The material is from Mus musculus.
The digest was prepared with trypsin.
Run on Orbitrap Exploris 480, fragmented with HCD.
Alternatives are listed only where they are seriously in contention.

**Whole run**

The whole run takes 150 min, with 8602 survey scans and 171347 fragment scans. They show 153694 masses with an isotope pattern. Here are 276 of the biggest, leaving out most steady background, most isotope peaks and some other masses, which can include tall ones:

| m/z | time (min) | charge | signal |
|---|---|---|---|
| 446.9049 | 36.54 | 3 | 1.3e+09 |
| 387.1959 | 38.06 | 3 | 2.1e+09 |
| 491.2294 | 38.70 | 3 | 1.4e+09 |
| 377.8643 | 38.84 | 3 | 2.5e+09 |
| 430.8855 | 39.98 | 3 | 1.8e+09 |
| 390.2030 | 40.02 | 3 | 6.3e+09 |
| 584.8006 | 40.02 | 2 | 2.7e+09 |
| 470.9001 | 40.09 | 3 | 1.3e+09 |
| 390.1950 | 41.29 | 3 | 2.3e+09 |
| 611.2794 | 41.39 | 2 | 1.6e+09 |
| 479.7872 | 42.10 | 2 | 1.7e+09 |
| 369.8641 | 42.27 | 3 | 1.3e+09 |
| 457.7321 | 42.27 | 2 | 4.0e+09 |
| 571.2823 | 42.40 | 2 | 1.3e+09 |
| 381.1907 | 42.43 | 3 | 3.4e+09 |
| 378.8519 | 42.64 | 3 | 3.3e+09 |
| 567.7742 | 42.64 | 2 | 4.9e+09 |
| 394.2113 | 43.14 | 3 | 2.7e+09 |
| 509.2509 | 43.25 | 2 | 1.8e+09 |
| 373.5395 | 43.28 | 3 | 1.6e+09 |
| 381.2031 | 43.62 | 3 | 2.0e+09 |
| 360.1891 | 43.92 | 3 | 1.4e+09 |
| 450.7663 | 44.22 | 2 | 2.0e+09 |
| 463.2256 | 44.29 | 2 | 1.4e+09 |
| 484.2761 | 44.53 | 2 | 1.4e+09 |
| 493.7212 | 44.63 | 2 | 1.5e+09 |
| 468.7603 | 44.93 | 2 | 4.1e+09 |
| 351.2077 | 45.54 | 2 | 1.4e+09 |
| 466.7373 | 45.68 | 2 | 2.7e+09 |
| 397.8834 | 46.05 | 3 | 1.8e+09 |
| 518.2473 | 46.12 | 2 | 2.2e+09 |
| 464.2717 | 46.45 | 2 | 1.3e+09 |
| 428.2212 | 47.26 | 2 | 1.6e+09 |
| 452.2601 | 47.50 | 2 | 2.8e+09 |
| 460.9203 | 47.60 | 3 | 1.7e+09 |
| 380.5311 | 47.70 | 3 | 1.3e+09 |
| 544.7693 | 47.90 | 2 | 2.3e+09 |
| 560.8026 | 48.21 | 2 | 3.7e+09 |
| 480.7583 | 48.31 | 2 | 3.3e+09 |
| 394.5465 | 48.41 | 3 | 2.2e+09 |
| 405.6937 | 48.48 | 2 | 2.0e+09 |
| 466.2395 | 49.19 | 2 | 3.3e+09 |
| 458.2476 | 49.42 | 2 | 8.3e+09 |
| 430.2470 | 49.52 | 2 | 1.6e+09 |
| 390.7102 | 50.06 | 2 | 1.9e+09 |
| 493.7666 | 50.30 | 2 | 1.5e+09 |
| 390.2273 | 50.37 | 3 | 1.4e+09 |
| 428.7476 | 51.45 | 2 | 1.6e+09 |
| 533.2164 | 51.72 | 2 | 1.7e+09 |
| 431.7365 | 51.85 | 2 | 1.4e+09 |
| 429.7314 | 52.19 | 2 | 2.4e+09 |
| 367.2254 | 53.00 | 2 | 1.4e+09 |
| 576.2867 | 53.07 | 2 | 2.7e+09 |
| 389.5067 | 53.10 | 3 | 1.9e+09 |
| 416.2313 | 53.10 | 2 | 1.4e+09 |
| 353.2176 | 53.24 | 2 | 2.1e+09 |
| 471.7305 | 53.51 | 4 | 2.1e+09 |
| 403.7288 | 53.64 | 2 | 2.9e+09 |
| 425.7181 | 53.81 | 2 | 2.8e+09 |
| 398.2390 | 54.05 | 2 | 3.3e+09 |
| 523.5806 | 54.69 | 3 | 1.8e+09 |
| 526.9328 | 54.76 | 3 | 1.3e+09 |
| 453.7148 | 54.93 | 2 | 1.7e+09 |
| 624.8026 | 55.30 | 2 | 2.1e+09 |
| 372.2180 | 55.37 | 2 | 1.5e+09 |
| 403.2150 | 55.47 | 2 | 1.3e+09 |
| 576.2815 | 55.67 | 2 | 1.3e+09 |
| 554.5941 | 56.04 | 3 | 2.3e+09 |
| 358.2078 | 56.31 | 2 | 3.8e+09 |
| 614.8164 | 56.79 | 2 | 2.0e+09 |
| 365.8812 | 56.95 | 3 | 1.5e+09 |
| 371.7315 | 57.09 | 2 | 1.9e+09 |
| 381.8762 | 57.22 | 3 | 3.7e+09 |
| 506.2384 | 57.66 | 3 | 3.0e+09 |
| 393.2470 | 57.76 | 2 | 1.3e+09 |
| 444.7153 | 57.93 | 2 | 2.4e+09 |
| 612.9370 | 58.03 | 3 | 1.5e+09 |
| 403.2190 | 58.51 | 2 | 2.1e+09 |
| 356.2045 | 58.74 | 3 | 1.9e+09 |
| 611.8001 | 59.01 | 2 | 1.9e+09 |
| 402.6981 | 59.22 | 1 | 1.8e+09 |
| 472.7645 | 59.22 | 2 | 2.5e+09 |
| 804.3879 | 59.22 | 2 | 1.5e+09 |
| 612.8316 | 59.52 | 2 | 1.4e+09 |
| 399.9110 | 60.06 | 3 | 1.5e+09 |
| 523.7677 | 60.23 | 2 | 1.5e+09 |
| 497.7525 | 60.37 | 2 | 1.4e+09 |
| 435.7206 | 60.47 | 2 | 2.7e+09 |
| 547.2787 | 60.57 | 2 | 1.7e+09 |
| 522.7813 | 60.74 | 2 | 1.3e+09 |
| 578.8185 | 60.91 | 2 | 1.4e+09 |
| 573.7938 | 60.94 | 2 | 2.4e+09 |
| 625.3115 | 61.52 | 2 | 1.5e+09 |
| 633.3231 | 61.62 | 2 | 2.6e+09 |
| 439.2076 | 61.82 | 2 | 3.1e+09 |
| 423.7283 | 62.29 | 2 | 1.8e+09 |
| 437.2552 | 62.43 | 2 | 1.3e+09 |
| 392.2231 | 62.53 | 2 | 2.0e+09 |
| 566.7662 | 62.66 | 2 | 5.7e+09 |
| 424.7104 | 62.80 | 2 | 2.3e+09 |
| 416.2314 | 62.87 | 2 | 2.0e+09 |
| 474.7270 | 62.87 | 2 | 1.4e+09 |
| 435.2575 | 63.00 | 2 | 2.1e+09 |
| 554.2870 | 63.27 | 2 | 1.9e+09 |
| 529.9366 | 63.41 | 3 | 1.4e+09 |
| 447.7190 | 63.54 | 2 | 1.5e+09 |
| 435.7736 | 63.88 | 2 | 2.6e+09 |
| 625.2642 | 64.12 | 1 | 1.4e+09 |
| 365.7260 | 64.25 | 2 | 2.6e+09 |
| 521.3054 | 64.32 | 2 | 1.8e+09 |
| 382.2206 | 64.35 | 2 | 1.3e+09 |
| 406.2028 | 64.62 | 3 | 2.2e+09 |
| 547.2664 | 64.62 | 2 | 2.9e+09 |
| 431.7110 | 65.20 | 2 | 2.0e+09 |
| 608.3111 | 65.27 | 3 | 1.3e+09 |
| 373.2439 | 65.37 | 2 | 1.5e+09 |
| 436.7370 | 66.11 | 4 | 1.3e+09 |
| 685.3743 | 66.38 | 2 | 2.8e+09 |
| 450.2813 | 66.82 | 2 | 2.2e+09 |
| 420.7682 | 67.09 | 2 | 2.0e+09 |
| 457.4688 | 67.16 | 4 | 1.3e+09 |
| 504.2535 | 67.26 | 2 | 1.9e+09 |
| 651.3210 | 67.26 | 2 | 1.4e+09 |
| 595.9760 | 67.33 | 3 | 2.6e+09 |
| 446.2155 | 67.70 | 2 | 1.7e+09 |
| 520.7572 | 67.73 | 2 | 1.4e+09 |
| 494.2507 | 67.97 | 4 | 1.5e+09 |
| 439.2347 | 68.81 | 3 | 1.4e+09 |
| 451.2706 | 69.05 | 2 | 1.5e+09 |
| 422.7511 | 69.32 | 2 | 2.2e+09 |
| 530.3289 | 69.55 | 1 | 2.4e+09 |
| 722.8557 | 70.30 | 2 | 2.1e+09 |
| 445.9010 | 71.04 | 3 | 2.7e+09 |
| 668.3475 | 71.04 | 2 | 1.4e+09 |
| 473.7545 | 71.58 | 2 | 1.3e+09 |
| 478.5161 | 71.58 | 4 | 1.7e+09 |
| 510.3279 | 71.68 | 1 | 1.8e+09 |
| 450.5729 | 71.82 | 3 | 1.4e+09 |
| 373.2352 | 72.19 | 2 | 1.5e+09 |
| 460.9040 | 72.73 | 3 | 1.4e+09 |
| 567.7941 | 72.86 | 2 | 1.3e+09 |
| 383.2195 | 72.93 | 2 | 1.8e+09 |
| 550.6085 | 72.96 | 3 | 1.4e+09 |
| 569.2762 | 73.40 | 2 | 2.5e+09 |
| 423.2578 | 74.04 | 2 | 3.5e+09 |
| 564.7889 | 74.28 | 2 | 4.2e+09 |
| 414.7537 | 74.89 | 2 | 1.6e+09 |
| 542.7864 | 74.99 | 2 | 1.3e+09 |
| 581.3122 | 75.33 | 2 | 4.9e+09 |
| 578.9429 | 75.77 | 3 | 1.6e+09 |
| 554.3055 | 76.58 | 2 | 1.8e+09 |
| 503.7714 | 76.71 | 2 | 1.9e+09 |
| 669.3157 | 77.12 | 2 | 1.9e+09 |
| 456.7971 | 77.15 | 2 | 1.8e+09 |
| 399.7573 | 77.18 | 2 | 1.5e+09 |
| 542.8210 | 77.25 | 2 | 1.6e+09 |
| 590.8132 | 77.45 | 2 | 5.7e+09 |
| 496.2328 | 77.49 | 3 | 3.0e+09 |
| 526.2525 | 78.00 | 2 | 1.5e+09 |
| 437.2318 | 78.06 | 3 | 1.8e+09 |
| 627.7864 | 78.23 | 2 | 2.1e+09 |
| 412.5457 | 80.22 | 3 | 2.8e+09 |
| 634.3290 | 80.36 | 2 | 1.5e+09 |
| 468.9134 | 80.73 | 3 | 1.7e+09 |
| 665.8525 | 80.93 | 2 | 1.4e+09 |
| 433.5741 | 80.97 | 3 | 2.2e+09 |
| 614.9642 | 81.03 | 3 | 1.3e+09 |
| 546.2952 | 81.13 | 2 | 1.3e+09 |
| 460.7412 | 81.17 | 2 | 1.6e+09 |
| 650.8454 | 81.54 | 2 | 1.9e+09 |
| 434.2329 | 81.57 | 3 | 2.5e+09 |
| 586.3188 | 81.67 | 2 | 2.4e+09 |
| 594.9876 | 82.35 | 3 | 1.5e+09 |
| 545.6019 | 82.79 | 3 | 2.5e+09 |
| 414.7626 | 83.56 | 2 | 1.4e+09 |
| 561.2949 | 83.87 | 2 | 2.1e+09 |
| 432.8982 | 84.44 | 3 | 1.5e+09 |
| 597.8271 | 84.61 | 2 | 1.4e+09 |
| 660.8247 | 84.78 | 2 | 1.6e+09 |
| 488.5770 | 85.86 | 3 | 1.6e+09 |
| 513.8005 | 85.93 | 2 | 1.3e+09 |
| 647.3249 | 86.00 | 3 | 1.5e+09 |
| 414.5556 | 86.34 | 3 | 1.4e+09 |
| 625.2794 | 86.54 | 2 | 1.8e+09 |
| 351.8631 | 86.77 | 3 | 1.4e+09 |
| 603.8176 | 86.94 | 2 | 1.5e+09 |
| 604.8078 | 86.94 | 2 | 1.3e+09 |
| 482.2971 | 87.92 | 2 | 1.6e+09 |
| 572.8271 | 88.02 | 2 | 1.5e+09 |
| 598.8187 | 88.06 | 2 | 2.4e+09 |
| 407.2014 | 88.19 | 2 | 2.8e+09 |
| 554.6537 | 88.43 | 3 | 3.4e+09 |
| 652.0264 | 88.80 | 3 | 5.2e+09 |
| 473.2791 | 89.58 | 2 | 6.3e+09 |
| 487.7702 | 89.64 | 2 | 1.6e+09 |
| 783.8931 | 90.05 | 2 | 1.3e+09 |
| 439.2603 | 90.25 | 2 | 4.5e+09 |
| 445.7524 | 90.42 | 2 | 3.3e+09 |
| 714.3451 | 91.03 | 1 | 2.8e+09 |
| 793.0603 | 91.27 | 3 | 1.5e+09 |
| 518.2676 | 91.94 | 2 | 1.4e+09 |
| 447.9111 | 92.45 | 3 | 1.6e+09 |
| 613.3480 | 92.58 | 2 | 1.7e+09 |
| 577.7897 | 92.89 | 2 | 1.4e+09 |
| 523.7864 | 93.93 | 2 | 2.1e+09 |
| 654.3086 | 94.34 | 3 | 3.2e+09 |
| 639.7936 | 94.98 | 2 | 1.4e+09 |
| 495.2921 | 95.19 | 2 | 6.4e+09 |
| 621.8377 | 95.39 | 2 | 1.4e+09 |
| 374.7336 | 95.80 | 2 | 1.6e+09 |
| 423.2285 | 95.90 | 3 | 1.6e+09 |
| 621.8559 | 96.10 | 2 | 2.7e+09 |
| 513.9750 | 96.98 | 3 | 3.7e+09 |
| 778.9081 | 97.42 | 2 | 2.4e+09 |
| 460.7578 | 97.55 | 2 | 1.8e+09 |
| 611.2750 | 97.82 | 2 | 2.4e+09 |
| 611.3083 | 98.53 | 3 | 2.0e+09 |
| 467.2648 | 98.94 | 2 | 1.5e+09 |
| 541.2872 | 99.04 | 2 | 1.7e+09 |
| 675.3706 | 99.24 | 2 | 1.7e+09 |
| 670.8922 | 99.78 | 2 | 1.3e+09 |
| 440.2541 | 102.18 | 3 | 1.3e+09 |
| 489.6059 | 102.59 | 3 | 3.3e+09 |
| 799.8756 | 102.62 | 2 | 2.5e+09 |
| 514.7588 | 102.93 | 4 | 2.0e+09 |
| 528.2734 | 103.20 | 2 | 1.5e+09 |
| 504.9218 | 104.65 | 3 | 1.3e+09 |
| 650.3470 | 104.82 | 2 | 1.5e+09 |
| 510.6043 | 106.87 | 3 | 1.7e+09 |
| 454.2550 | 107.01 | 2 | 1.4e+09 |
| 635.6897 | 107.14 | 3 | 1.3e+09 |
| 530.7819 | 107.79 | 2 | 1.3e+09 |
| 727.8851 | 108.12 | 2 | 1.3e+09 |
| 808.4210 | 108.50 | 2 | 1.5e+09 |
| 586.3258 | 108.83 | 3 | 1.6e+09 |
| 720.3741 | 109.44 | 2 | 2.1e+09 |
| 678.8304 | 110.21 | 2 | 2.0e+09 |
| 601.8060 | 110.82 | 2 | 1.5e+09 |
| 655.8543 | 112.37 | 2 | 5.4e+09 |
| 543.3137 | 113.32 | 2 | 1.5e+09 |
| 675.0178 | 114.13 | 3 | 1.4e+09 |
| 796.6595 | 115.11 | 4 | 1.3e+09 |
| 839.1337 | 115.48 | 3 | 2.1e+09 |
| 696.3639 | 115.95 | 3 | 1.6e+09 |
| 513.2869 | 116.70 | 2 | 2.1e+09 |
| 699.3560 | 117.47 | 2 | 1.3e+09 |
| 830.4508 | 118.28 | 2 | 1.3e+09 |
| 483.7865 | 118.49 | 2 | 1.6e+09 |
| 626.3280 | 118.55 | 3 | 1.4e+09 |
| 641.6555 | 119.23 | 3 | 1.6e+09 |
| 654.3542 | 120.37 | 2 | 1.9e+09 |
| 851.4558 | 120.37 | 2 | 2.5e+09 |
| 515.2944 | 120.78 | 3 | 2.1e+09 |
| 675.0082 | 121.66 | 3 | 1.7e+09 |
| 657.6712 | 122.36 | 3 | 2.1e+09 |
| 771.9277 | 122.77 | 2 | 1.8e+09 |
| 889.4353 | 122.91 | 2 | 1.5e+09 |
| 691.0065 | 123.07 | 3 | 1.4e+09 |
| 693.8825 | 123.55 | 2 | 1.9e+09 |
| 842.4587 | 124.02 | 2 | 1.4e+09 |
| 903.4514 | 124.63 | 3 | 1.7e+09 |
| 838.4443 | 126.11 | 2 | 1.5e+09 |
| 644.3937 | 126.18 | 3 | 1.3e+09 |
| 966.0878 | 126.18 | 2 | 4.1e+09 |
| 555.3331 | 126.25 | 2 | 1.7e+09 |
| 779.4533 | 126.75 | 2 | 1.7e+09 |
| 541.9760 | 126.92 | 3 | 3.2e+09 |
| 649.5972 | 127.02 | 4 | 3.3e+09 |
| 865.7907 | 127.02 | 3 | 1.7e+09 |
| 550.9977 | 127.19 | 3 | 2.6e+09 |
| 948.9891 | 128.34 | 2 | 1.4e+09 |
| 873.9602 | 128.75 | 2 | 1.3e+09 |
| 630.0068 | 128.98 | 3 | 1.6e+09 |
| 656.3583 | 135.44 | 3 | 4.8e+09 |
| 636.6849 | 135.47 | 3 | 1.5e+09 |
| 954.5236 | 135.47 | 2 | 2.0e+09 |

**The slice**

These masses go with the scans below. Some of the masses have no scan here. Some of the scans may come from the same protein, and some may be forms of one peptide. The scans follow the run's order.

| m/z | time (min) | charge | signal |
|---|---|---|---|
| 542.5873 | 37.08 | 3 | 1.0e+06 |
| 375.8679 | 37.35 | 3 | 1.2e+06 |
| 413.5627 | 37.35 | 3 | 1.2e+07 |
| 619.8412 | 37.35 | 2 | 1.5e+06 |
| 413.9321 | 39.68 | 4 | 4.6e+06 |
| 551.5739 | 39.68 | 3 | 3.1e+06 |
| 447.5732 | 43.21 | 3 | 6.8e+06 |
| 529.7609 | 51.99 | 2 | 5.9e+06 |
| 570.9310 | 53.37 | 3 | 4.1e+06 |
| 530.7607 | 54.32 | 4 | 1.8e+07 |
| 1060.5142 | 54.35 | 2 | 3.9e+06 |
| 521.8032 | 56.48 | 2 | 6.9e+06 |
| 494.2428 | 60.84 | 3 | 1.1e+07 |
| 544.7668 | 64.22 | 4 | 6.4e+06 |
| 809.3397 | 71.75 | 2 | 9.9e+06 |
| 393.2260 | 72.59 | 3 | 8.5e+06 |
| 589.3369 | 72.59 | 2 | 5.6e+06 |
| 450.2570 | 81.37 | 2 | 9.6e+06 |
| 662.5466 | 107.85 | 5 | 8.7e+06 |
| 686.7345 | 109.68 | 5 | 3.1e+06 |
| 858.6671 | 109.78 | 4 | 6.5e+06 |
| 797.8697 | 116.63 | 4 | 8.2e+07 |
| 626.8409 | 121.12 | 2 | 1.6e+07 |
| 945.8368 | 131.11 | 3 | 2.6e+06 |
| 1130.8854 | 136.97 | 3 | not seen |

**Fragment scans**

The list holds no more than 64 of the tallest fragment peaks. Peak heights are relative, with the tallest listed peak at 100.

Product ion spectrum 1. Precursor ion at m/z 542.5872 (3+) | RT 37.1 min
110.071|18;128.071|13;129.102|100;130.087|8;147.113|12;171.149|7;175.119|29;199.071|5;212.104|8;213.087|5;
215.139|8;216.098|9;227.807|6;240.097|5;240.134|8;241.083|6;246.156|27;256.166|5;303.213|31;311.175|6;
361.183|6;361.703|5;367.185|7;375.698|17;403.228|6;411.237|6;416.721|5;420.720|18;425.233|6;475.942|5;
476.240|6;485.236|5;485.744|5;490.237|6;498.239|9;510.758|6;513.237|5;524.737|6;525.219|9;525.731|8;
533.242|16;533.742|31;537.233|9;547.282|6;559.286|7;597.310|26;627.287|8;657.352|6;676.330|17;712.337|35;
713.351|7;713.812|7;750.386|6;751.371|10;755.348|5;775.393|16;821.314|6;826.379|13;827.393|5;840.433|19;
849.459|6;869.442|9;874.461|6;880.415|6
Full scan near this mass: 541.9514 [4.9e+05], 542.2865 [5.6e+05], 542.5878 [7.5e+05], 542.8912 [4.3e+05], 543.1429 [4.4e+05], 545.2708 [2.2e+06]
Fragment ions: y1 = 147.113, y4 = 537.233, y6 = 751.371, y7 = 880.415, y11++ = 713.812, y1-H2O = 129.102, y1-NH3 = 130.087, y6-H2O++ = 367.185
Top candidate: AKC[+57.0215]EEKETLTC[+57.0215]EK 0.90
Protein: Zinc finger protein 652 (Znf652, Q5DU09)

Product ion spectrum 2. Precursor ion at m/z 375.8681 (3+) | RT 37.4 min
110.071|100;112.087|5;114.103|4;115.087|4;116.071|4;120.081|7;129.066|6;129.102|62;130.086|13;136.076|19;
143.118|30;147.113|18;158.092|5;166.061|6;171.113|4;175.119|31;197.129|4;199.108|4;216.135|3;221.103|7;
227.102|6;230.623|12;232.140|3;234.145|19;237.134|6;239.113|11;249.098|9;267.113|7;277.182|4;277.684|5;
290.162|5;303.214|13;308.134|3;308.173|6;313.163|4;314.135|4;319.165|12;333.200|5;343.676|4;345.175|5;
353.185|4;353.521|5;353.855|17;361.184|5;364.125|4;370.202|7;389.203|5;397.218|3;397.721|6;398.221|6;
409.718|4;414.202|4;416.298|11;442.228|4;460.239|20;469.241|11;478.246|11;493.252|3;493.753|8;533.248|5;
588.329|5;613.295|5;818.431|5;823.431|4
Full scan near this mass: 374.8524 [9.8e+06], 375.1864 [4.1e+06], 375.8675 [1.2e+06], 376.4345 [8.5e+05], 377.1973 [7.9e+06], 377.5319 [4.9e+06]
Fragment ions: y1 = 147.113, y2 = 234.145, y4 = 460.239, y4++ = 230.623, y5 = 588.329, y7 = 818.431, y7++ = 409.718, y8++ = 478.246, y8+++ = 319.165, b2 = 171.113, b3 = 308.173, y1-H2O = 129.102, y1-NH3 = 130.086, y2-H2O = 216.135, y3-H2O = 345.175, y4-H2O = 442.228, y8-H2O++ = 469.241, b3-H2O = 290.162, a2 = 143.118, int PE-CO = 199.108, int HT-H2O = 221.103, int PE = 227.102, int VH = 237.134, int HT = 239.113, int PES = 314.135, imm H = 110.071
Top candidate: AVHTEKPESK 0.99
Protein: Inactive tyrosine-protein kinase PEAK1 (Peak1, Q69Z38)

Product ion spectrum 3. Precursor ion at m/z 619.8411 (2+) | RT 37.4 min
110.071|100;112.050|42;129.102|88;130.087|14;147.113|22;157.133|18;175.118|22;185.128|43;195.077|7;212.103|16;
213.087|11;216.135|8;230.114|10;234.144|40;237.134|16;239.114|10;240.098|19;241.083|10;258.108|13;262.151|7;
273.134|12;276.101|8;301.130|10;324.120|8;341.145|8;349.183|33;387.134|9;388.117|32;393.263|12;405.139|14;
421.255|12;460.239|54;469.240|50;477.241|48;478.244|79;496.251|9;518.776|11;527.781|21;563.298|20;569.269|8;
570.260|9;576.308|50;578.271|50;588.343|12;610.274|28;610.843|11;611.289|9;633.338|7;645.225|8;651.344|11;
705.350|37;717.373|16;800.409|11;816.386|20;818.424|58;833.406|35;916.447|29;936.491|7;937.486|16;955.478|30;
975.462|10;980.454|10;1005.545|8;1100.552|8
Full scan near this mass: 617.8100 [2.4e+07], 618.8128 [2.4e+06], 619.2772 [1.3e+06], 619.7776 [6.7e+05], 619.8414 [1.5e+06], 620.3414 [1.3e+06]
Against scan 2, the neutral mass is about 113.09 Da heavier. The two peak together, so the shorter may have broken off the longer in the ion source. Recurring here: that scan's y1, y2, y4, y7 and y8++. Shifted by that mass: that scan's b3 to 421.255 (b4 here).
Fragment ions: y1 = 147.113, y2 = 234.144, y4 = 460.239, y6 = 717.373, y7 = 818.424, y8 = 955.478, y8++ = 478.244, y9++ = 527.781, y10++ = 563.298, b2 = 185.128, b4 = 421.255, b6 = 651.344, b9 = 1005.545, y1-H2O = 129.102, y1-NH3 = 130.087, y2-H2O = 216.135, y7-H2O = 800.409, y8-H2O++ = 469.240, y9-H2O++ = 518.776, b6-H2O = 633.338, a2 = 157.133, a4 = 393.263, int VH = 237.134, int HT = 239.114, int HTEK = 496.251, imm H = 110.071
Top candidate: IAVHTEKPESK 0.99
Protein: Inactive tyrosine-protein kinase PEAK1 (Peak1, Q69Z38)
Likely co-fragmented peptide: QEM[+15.9949]QEVQSSR/2 at m/z 619.27, with y1 = 175.118, b2 = 258.108, y2 = 262.151, y3 = 349.183, y4 = 477.241, y5 = 576.308, y6 = 705.350, y7 = 833.406

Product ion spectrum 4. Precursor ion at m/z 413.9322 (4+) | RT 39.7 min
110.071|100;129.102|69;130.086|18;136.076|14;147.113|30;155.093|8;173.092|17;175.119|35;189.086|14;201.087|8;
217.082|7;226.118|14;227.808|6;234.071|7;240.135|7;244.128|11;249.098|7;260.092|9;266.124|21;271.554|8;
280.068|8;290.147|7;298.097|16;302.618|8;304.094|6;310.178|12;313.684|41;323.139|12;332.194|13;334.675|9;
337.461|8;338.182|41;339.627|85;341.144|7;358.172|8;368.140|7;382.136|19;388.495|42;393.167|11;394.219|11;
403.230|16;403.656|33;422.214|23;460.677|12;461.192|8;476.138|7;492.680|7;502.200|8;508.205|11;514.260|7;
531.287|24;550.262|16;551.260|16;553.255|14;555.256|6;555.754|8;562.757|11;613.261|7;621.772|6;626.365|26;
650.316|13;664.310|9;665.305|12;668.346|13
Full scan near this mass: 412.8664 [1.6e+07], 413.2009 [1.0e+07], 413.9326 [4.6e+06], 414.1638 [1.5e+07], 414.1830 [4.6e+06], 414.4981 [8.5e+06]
Fragment ions: y1 = 175.119, y2 = 290.147, y3 = 403.230, y4 = 531.287, y5 = 668.346, y5++ = 334.675, y10++ = 621.772, y4-NH3 = 514.260, y9-H2O++ = 555.256, y10-NH3++ = 613.261, b3-H2O = 393.167, b4-H2O = 508.205, int EDH = 382.136, imm H = 110.071, y9-H2O++ isotope = 555.754
Top candidate: LC[+57.0215]HDTNEDHQLDR 0.99
Protein: RING finger and CHY zinc finger domain-containing protein 1 (Rchy1, Q9CR50)

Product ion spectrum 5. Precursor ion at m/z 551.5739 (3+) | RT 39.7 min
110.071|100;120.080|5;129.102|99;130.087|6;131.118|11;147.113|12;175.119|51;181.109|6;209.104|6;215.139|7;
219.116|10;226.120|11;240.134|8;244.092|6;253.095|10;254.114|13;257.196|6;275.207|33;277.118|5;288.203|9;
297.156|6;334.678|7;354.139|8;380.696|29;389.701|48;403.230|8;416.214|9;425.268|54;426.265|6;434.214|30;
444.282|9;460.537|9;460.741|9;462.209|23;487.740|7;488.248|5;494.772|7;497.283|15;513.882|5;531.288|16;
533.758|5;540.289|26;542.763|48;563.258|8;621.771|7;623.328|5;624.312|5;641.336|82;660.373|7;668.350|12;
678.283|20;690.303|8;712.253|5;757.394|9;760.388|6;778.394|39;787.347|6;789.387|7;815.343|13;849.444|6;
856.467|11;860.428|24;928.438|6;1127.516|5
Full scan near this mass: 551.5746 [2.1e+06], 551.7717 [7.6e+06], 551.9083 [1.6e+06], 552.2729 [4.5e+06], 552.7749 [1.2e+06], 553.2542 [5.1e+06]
Same neutral mass as scan 4, in a different charge state and at about the same time. Shared peaks include scan 4's y1, y3, y4, y5, y5++ and y10++.
Fragment ions: y1 = 175.119, y3 = 403.230, y4 = 531.288, y5 = 668.350, y5++ = 334.678, y9 = 1127.516, y10++ = 621.771, y11++ = 690.303, y11+++ = 460.537, y12+++ = 513.882, imm H = 110.071
Top candidate: LC[+57.0215]HDTNEDHQLDR 0.99
Protein: RING finger and CHY zinc finger domain-containing protein 1 (Rchy1, Q9CR50)

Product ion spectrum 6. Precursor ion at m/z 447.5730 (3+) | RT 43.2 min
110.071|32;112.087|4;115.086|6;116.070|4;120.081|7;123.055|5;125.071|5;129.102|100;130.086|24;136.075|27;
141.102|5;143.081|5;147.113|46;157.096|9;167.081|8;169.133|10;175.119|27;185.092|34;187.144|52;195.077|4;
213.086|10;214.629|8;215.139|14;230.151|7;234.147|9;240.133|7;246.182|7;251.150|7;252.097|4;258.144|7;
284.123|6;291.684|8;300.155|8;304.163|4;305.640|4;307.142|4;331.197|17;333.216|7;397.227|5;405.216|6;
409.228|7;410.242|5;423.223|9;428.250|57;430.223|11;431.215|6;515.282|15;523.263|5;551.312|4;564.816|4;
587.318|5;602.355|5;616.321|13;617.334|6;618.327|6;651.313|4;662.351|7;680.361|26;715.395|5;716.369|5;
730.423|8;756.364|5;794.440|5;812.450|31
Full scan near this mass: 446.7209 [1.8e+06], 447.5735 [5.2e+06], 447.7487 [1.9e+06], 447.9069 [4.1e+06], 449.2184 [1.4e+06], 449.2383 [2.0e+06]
Fragment ions: y1 = 147.113, y2 = 234.147, y3 = 331.197, y4 = 428.250, y4++ = 214.629, y5 = 515.282, y5++ = 258.144, y7 = 715.395, y8 = 812.450, y11++ = 564.816, y12+++ = 409.228, b2 = 213.086, y1-H2O = 129.102, y1-NH3 = 130.086, y3-H2O++ = 157.096, y4-H2O = 410.242, y6-NH3++ = 300.155, y8-H2O = 794.440, b2-H2O = 195.077, a2 = 185.092
Top candidate: DPSTKPVTSPPSK 0.99
Protein: Inactive tyrosine-protein kinase PEAK1 (Peak1, Q69Z38)

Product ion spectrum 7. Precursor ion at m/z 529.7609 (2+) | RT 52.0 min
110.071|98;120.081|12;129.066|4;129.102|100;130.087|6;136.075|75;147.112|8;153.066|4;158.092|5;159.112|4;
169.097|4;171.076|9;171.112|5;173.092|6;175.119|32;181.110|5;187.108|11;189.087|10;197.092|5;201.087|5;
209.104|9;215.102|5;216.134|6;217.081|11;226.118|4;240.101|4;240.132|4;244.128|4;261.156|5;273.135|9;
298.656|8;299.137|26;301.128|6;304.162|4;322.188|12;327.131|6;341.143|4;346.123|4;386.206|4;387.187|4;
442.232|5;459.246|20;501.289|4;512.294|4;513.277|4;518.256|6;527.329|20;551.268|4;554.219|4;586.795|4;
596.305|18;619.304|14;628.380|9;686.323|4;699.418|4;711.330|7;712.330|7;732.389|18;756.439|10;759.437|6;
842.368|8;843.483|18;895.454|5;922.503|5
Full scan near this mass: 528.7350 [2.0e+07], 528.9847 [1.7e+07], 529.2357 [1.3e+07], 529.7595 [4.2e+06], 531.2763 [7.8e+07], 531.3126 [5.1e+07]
Fragment ions: y1 = 147.112, y4 = 518.256, y5 = 619.304, y6 = 732.389, y7 = 895.454, b2 = 327.131, y1-H2O = 129.102, y1-NH3 = 130.087, y3-H2O = 386.206, y3-NH3 = 387.187, a2 = 299.137, imm Y = 136.075
Top candidate: YYLTNQEK 0.99
Protein: Phosphatidylinositol 3-kinase catalytic subunit type 3 (Pik3c3, Q6PF93)

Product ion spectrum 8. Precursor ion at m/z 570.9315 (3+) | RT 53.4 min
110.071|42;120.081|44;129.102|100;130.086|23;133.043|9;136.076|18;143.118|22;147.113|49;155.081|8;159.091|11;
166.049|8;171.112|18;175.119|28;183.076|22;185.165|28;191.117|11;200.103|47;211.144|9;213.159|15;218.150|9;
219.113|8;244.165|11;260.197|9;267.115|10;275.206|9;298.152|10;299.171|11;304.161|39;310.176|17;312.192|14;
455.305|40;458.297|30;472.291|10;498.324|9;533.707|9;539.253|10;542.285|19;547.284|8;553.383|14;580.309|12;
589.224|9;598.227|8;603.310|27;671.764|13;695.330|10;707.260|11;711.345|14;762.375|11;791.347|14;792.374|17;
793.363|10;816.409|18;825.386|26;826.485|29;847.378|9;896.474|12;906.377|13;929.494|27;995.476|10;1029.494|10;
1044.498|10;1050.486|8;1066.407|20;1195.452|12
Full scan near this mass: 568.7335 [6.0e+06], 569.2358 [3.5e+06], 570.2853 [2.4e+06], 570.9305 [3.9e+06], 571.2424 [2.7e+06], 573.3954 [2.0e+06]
Fragment ions: y1 = 175.119, y2 = 304.161, y4 = 580.309, y5 = 695.330, y6 = 792.374, y9 = 1050.486, imm H = 110.071, imm Y = 136.076
Top candidate: DSLAHHGNSPDLYER 0.90
Protein: Inactive tyrosine-protein kinase PEAK1 (Peak1, Q69Z38)

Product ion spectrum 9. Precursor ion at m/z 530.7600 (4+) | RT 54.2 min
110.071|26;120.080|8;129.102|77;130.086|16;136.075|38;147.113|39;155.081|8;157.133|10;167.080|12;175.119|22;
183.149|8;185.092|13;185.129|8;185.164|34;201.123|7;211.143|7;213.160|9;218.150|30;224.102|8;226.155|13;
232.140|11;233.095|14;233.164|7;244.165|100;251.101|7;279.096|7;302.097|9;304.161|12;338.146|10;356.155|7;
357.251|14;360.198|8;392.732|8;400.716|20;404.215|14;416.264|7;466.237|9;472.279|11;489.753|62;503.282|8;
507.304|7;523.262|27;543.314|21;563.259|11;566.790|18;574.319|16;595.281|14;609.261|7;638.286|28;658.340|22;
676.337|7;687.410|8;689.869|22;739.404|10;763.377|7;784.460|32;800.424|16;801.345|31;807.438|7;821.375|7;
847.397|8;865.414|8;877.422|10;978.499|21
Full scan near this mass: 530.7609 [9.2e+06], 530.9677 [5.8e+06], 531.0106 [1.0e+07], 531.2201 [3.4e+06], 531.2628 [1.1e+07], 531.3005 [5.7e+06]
Fragment ions: y1 = 147.113, y2 = 244.165, y3 = 357.251, y4 = 472.279, y5 = 543.314, y6 = 658.340, b4 = 507.304, b8 = 978.499, b8++ = 489.753, b10++ = 566.790, y1-H2O = 129.102, y1-NH3 = 130.086, y2-H2O = 226.155, y11-NH3++ = 563.259, int DAD = 302.097, int PGSN = 356.155, imm H = 110.071
Top candidate: IKQHLENDPGSNEDADIPK 0.99
Protein: Thioredoxin-like protein 1 (Txnl1, Q8CDN6)
Likely co-fragmented peptide: IVKEAHEPLAVADAK/3 at m/z 530.97, with b2 = 213.160, y2 = 218.150, y4 = 404.215, y5 = 503.282, y6 = 574.319, y8 = 784.460, b7 = 807.438

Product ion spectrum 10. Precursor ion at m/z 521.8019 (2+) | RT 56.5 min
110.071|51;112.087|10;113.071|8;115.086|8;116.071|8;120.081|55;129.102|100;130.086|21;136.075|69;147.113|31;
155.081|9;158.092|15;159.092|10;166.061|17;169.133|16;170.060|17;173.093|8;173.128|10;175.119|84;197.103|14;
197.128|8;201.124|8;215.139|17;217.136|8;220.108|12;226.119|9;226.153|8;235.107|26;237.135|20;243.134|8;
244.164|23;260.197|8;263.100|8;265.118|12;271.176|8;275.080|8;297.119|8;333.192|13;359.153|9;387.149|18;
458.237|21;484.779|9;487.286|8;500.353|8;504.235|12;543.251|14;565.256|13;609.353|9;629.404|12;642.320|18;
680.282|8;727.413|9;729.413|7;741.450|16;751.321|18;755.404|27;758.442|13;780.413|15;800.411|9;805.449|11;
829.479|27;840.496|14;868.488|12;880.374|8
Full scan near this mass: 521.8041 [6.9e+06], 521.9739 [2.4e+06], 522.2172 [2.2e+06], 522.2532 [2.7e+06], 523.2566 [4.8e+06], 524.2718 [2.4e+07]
Fragment ions: y1 = 175.119, y4 = 500.353, y5 = 629.404, y6 = 758.442, y7 = 829.479, b5 = 543.251, b6 = 642.320, b7 = 755.404, b8 = 868.488, y1-NH3 = 158.092, y2-NH3 = 271.176, y8-NH3++ = 484.779, b2-NH3 = 197.103, a7 = 727.413, a8 = 840.496, imm R-NH3 = 112.087
Top candidate: GRAEEVLLR 0.99
Protein: Inactive tyrosine-protein kinase PEAK1 (Peak1, Q69Z38)

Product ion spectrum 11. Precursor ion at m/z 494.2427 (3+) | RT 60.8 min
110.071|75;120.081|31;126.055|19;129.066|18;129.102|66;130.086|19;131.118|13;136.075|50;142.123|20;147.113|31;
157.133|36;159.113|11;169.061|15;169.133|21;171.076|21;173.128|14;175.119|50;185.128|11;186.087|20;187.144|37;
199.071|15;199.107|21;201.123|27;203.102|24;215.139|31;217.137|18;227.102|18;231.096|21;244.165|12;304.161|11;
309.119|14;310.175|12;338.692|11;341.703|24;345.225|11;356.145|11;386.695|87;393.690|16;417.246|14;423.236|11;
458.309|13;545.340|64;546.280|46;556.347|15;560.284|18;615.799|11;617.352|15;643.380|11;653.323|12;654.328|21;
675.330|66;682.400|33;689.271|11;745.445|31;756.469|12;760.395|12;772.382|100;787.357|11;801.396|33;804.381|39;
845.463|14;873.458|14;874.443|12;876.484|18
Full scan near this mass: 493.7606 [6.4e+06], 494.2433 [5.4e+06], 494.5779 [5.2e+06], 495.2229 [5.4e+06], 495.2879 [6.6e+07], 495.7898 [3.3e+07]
Fragment ions: y1 = 175.119, y3 = 345.225, y4 = 458.309, y5 = 545.340, y6 = 682.400, y6++ = 341.703, y7 = 845.463, y7++ = 423.236, y9-NH3++ = 560.284, b2-H2O = 199.071, imm H = 110.071, imm Y = 136.075
Top candidate: ESQQYYHSLAVR 0.99
Protein: Inactive tyrosine-protein kinase PEAK1 (Peak1, Q69Z38)

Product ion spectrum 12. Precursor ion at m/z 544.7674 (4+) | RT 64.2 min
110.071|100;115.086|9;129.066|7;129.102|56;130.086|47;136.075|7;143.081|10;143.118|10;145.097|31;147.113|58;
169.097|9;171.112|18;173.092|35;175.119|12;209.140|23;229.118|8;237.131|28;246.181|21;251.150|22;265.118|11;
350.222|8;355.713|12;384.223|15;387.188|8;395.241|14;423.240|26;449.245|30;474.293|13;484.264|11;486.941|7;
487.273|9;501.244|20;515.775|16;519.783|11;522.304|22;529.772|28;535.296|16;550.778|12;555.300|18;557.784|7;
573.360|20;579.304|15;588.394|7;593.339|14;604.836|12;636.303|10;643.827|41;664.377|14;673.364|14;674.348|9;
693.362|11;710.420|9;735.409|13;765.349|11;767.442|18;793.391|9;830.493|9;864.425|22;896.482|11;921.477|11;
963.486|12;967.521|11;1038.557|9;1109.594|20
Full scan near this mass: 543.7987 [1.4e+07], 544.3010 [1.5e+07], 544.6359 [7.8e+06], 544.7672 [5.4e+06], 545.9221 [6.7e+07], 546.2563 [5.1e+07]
Fragment ions: y1 = 147.113, y8 = 793.391, b2 = 265.118, b16++ = 864.425, y1-H2O = 129.102, y1-NH3 = 130.086, imm H = 110.071, imm Y = 136.075
Top candidate: TYIPALEQSADGHKDTGASSK 0.60
Protein: RNA-binding protein 10 (Rbm10, Q99KG3), if the peptide is right
Likely co-fragmented peptide: TALHVAAAEGHVEVVK/3 at m/z 544.30, with b2 = 173.092, y2 = 246.181, y4 = 474.293, b5 = 522.304, y5 = 573.360, b6 = 593.339, b7 = 664.377, y6 = 710.420, y7 = 767.442, y8 = 896.482, b10 = 921.477, y9 = 967.521, y10 = 1038.557, y11 = 1109.594

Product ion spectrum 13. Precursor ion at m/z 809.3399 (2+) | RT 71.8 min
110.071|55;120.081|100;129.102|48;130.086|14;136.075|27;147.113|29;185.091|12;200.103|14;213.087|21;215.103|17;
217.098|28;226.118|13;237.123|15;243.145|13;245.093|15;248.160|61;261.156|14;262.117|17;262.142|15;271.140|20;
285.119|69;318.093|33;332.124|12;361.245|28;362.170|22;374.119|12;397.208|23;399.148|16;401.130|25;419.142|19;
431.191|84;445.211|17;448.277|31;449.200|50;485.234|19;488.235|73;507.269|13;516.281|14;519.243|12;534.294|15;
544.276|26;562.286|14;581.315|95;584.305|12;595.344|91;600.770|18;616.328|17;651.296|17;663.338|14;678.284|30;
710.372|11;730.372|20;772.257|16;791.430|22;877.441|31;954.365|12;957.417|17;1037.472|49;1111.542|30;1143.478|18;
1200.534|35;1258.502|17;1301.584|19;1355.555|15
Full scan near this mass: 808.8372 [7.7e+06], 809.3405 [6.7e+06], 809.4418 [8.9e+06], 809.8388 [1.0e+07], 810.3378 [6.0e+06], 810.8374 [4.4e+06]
Fragment ions: none
Top candidate: not identified

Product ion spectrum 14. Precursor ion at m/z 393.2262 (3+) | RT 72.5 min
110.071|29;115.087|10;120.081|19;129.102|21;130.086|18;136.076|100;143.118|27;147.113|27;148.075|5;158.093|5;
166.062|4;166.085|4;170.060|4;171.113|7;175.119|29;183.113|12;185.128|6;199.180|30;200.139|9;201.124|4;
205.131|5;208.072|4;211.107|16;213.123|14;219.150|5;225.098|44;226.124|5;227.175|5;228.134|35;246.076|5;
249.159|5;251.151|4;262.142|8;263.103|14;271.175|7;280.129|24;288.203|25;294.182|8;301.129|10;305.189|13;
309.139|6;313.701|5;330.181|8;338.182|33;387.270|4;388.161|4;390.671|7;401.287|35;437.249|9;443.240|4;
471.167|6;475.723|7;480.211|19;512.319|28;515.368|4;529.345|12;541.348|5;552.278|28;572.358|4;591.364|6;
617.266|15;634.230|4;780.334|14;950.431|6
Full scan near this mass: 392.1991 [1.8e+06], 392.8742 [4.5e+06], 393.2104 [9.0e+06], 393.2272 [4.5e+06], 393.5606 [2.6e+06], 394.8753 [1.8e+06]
Fragment ions: y1 = 175.119, y2 = 288.203, y3 = 401.287, y4 = 529.345, y5++ = 313.701, b2 = 225.098, b3 = 338.182, b4 = 437.249, b5 = 552.278, y1-NH3 = 158.093, y2-NH3 = 271.175, y4-NH3 = 512.319, y5-NH3++ = 305.189, imm H = 110.071
Top candidate: SHLVDPQILR 0.99
Protein: Inactive tyrosine-protein kinase PEAK1 (Peak1, Q69Z38)

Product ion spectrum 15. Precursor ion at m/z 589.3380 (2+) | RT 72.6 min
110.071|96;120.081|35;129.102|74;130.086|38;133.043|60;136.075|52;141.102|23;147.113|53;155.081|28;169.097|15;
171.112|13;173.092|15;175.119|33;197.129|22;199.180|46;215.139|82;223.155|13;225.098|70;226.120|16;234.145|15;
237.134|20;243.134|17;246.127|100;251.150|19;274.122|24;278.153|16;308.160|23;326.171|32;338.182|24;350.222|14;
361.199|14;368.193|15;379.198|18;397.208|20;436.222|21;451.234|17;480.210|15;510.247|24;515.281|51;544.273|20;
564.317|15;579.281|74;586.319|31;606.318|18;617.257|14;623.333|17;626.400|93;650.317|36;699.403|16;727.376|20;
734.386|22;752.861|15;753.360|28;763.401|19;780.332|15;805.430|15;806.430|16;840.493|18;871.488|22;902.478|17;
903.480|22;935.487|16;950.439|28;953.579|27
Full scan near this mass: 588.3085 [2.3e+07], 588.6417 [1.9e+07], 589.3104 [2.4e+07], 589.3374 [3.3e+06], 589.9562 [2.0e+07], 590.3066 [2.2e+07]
Same neutral mass as scan 14, at another charge and at about the same time. Recurring here: scan 14's b2, b3 and y1.
Fragment ions: y1 = 175.119, y5 = 626.400, y7 = 840.493, y8 = 953.579, b2 = 225.098, b3 = 338.182, imm H = 110.071
Top candidate: SHLVDPQILR 0.90
Protein: Inactive tyrosine-protein kinase PEAK1 (Peak1, Q69Z38)
Likely co-fragmented peptide: C[+57.0215]IVHIHTPAGAAVSAMK/3 at m/z 588.31, with y1 = 147.113, b2 = 274.122, y2 = 278.153, y4 = 436.222, b4 = 510.247, b5 = 623.333, y8 = 734.386, y10 = 902.478

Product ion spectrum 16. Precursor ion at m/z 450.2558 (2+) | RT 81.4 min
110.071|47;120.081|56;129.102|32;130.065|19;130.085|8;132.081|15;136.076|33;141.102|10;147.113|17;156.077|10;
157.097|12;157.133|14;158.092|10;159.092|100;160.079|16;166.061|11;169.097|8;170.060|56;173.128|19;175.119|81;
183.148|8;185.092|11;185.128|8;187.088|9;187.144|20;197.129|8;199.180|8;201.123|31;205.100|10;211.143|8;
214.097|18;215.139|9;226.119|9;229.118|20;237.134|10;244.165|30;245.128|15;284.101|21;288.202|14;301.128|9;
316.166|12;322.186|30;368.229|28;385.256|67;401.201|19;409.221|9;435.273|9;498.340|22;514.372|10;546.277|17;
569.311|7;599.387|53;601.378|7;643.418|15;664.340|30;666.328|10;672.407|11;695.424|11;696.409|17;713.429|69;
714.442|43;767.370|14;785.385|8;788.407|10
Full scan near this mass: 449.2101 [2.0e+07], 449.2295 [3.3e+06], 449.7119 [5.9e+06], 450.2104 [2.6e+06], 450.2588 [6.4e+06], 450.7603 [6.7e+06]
Fragment ions: y1 = 175.119, y2 = 288.202, y3 = 385.256, y4 = 498.340, y5 = 599.387, y6 = 713.429, b2 = 301.128, y1-NH3 = 158.092, y3-NH3 = 368.229, y6-H2O = 695.424, y6-NH3 = 696.409, b2-NH3 = 284.101, imm W = 159.092
Top candidate: WNTIPLR 0.99
Protein: Inactive tyrosine-protein kinase PEAK1 (Peak1, Q69Z38)

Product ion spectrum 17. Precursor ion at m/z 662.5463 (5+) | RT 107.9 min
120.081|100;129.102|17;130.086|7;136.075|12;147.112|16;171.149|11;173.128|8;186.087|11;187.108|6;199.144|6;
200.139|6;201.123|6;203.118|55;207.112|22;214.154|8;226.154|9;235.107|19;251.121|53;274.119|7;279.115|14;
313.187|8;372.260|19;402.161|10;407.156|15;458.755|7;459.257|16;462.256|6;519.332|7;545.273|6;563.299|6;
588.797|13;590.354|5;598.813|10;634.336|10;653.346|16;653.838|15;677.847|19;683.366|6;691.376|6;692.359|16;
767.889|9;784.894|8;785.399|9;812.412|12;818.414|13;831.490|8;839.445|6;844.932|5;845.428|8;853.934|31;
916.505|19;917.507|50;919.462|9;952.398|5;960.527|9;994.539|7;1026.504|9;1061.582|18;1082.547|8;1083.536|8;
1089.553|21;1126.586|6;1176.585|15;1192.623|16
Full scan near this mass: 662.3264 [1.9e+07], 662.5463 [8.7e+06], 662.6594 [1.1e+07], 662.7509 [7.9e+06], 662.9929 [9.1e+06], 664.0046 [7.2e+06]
Fragment ions: y1 = 147.112, y8++ = 462.256, y9 = 994.539, y10++ = 563.299, y11++ = 598.813, y12++ = 634.336, y13++ = 677.847, y15++ = 784.894, b2 = 199.144, b3 = 313.187, b6 = 683.366, y1-H2O = 129.102, y1-NH3 = 130.086, y2-H2O = 226.154, a2 = 171.149, imm Y = 136.075, y15++ isotope = 785.399
Top candidate: VVNLEQPLC[+57.0215]KPYTVVDVSAAMASEHLGRPK 0.90
Protein: Inactive tyrosine-protein kinase PEAK1 (Peak1, Q69Z38)
Likely co-fragmented peptide: FMATNDLMTELQKDSIK/3 at m/z 662.32, with b2 = 279.115, y5 = 590.354, y7 = 831.490, y9 = 1061.582, y10 = 1192.623

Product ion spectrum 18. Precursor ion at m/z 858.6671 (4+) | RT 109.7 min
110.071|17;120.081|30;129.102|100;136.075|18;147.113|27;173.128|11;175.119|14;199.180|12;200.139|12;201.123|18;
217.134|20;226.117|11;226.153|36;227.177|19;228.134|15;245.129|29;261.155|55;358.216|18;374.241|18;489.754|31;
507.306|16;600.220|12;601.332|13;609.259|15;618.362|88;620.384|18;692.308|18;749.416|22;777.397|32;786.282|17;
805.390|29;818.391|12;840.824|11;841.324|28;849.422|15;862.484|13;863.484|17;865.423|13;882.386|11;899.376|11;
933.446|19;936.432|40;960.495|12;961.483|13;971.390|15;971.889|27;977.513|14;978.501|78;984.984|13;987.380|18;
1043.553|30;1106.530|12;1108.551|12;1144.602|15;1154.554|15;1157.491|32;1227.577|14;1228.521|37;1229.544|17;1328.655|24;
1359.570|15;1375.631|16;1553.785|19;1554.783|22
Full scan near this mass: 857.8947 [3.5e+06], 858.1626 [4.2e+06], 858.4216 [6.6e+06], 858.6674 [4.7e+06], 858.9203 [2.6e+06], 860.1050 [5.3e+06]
Fragment ions: y1 = 147.113, y2 = 261.155, y3 = 374.241, y5 = 618.362, y7 = 862.484, y8 = 977.513, y9 = 1108.551, y13 = 1553.785, y13++ = 777.397, b4 = 507.306, b5 = 620.384, b8 = 978.501, b8++ = 489.754, b16++ = 882.386, b22+++ = 818.391, y1-H2O = 129.102, y5-NH3 = 601.332, b8-H2O = 960.495, b8-NH3 = 961.483, int IN-CO = 200.139, int PF-CO = 217.134, int PK = 226.153, int IN = 228.134, int PF = 245.129, int PKGYMD = 692.308, imm H = 110.071, imm F = 120.081, imm Y = 136.075, y7 isotope = 863.484, y13 isotope = 1554.783
Top candidate: IKQHLENDPGSNEDADIPKGYMDLMPFINK picked at isotope +2 0.95
Protein: Thioredoxin-like protein 1 (Txnl1, Q8CDN6)

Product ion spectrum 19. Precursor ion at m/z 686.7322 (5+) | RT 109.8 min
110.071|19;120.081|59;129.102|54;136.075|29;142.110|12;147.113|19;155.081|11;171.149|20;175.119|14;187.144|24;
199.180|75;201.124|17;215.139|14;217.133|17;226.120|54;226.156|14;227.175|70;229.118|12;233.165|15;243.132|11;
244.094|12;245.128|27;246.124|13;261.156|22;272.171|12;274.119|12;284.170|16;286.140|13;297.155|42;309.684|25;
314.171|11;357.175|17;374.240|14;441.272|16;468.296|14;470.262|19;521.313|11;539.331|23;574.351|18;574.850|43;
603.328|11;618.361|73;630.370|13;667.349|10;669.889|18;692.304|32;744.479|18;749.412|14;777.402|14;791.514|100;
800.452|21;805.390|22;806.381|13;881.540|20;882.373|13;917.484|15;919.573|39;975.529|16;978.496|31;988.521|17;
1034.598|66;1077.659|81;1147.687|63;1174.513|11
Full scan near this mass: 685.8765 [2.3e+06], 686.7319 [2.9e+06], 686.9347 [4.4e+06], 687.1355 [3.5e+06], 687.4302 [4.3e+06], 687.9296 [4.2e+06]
Fragment ions: y1 = 147.113, y2 = 261.156, y3 = 374.240, y4 = 521.313, y5 = 618.361, y5++ = 309.684, y13++ = 777.402, b8 = 978.496, y1-H2O = 129.102, imm H = 110.071, imm F = 120.081, imm Y = 136.075
Top candidate: IKQHLENDPGSNEDADIPKGYMDLMPFINK 0.90
Protein: Thioredoxin-like protein 1 (Txnl1, Q8CDN6)
Likely co-fragmented peptide: LLLDGAPLIAIHK/2 at m/z 687.43, with b2 = 227.175, y2 = 284.170, y4 = 468.296, y7 = 791.514, y9 = 919.573, y10 = 1034.598, y11 = 1147.687

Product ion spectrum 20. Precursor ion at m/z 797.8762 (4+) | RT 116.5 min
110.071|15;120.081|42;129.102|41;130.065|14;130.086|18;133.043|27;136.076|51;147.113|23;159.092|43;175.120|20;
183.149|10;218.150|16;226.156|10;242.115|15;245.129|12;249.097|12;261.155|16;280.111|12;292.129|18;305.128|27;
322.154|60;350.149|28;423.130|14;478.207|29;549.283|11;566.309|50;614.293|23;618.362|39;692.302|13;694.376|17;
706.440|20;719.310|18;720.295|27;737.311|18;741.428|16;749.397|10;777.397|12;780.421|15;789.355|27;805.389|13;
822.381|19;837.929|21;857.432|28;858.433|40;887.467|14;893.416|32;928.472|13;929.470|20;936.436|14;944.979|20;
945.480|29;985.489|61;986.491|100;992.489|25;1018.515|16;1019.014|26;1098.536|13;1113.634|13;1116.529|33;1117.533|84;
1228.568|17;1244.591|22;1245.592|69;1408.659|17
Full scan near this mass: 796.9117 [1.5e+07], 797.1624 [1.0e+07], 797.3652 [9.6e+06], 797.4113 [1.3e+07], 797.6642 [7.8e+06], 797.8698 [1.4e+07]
Relative to scan 19, this peptide measures about 241.15 Da lighter. Shared peaks include scan 19's y1, y2, y5 and y13++.
Fragment ions: y1 = 147.113, y2 = 261.155, y5 = 618.362, y6 = 749.397, y13++ = 777.397, y1-H2O = 129.102, y1-NH3 = 130.086, b2-NH3 = 249.097, b6-H2O = 719.310, b6-NH3 = 720.295, imm H = 110.071, imm F = 120.081, imm Y = 136.076
Top candidate: QHLENDPGSNEDADIPKGYMDLMPFINK 0.60
Protein: Thioredoxin-like protein 1 (Txnl1, Q8CDN6), if the peptide is right
Likely co-fragmented peptide: WYQMGAYQPFFR/2 at m/z 797.37, with y1 = 175.120, b2 = 350.149, b3 = 478.207, y4 = 566.309, b6 = 737.311, y6 = 857.432, y7 = 928.472, y8 = 985.489, y9 = 1116.529, y10 = 1244.591

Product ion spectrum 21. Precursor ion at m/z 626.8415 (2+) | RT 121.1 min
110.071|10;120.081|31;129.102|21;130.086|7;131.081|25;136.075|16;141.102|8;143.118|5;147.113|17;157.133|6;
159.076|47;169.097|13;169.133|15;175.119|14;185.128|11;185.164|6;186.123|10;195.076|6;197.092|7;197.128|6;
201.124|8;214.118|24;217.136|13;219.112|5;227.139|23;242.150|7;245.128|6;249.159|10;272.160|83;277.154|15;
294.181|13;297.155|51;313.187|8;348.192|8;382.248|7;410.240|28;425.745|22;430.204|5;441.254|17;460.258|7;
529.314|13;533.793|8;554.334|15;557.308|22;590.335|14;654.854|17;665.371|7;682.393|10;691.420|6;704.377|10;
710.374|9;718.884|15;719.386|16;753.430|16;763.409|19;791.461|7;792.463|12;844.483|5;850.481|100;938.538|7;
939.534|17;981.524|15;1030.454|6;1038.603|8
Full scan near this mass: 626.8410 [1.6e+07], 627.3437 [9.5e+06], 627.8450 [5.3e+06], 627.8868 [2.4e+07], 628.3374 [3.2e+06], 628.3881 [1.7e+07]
Fragment ions: y1 = 147.113, y2 = 294.181, y3 = 441.254, y4 = 554.334, y5 = 682.393, y6 = 753.430, y7 = 850.481, y7++ = 425.745, y8 = 981.524, b2 = 159.076, b3 = 272.160, y1-H2O = 129.102, y1-NH3 = 130.086, y2-NH3 = 277.154, y5-NH3 = 665.371, a2 = 131.081, int PA-CO = 141.102, int AL-CO = 157.133, int PA = 169.097, int AL = 185.128, int QL = 242.150, int PAQ = 297.155, int AQL = 313.187, int PAQL = 410.240, int AQLF = 460.258, int PAQLF = 557.308, int PAQLFF = 704.377, imm F = 120.081
Top candidate: SALMPAQLFFK 0.99
Protein: Phosphatidylinositol 3-kinase catalytic subunit type 3 (Pik3c3, Q6PF93)

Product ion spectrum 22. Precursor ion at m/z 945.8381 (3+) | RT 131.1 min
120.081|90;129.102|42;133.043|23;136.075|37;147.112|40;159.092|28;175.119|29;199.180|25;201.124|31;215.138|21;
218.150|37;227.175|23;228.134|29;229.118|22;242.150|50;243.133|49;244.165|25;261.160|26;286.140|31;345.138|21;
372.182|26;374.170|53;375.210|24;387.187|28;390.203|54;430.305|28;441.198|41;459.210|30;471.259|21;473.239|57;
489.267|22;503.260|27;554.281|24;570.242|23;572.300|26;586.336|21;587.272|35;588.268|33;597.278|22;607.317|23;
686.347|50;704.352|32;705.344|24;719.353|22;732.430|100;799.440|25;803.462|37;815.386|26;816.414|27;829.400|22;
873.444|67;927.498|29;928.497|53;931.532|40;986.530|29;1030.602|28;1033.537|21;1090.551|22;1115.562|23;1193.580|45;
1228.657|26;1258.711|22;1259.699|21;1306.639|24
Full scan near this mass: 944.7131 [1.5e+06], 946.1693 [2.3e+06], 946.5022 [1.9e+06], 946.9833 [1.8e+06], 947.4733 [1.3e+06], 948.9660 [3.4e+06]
Fragment ions: y1 = 147.112, y2 = 218.150, y4 = 430.305, y7 = 803.462, y8 = 931.532, y9 = 1030.602, y11 = 1258.711, b2 = 242.150, b5 = 607.317, b9 = 1033.537, b10 = 1193.580, b10++ = 597.278, b11 = 1306.639, b12++ = 704.352, y1-H2O = 129.102, y2-NH3 = 201.124, b10-H2O++ = 588.268, int GLD = 286.140, int TGLD = 387.187, imm C(cam) = 133.043
Top candidate: LQVEHPVTEC[+57.0215]ITGLDLVQEMILVAK 0.99
Protein: Propionyl-CoA carboxylase alpha chain, mitochondrial (Pcca, Q91ZA3)

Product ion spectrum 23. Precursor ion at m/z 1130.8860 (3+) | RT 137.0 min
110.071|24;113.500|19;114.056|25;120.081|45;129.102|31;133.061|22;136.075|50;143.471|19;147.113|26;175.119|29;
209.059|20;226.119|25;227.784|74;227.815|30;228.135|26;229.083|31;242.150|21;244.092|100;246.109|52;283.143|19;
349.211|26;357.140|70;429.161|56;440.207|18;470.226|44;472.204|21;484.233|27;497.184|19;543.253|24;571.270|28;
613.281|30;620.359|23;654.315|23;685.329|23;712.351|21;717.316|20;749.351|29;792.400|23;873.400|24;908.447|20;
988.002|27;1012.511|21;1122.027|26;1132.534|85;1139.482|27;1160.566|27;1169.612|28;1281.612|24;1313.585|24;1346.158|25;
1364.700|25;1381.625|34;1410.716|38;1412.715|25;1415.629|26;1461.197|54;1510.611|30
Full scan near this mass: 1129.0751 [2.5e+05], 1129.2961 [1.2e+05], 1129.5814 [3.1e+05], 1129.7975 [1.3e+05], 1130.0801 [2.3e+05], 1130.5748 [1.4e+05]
Fragment ions: none
Top candidate: unidentified

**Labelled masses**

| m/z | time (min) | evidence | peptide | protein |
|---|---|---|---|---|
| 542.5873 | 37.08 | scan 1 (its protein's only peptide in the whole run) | AKC[+57.0215]EEKETLTC[+57.0215]EK | Znf652 (rests on one peptide) |
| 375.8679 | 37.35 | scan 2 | AVHTEKPESK | Peak1 |
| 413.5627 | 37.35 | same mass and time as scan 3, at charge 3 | IAVHTEKPESK | Peak1 |
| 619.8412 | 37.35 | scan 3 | IAVHTEKPESK | Peak1 |
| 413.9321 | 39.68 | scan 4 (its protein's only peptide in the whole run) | LC[+57.0215]HDTNEDHQLDR | Rchy1 (rests on one peptide) |
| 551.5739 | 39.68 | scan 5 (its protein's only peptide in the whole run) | LC[+57.0215]HDTNEDHQLDR | Rchy1 (rests on one peptide) |
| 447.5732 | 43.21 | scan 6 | DPSTKPVTSPPSK | Peak1 |
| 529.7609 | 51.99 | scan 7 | YYLTNQEK | Pik3c3 |
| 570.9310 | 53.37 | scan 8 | DSLAHHGNSPDLYER | Peak1 |
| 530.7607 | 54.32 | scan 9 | IKQHLENDPGSNEDADIPK | Txnl1 |
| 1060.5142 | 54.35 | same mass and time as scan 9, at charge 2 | IKQHLENDPGSNEDADIPK | Txnl1 |
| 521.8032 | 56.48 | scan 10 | GRAEEVLLR | Peak1 |
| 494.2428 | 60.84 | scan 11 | ESQQYYHSLAVR | Peak1 |
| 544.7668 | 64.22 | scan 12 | TYIPALEQSADGHKDTGASSK (uncertain) | Rbm10, if the peptide is right |
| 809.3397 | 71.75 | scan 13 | not assigned | - |
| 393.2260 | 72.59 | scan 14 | SHLVDPQILR | Peak1 |
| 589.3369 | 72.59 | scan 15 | SHLVDPQILR | Peak1 |
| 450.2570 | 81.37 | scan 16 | WNTIPLR | Peak1 |
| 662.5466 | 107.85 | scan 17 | VVNLEQPLC[+57.0215]KPYTVVDVSAAMASEHLGRPK | Peak1 |
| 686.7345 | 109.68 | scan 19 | IKQHLENDPGSNEDADIPKGYMDLMPFINK | Txnl1 |
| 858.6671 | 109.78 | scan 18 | IKQHLENDPGSNEDADIPKGYMDLMPFINK picked at isotope +2 | Txnl1 |
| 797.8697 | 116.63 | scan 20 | QHLENDPGSNEDADIPKGYMDLMPFINK (uncertain) | Txnl1, if the peptide is right |
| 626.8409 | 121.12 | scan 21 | SALMPAQLFFK | Pik3c3 |
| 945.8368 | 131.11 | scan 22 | LQVEHPVTEC[+57.0215]ITGLDLVQEMILVAK | Pcca |
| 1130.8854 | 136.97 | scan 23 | not assigned | - |

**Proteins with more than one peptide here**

- Scans 2, 3, 6, 8, 10, 11, 14, 15, 16 and 17: 9 peptides of Inactive tyrosine-protein kinase PEAK1 (Peak1, Q69Z38). These scans cover residues 292-298, 429-439, 465-494, 844-856, 1011-1019, 1356-1367, 1466-1480 and 1552-1561 of its 1735 residues.
- Scans 7 and 21: 2 peptides of Phosphatidylinositol 3-kinase catalytic subunit type 3 (Pik3c3, Q6PF93). These scans cover residues 321-328 and 614-624 of its 887 residues.
- Scans 9, 18 and 19: 2 peptides of Thioredoxin-like protein 1 (Txnl1, Q8CDN6). These scans cover residues 103-132 of its 289 residues. Scan 20 may belong here too.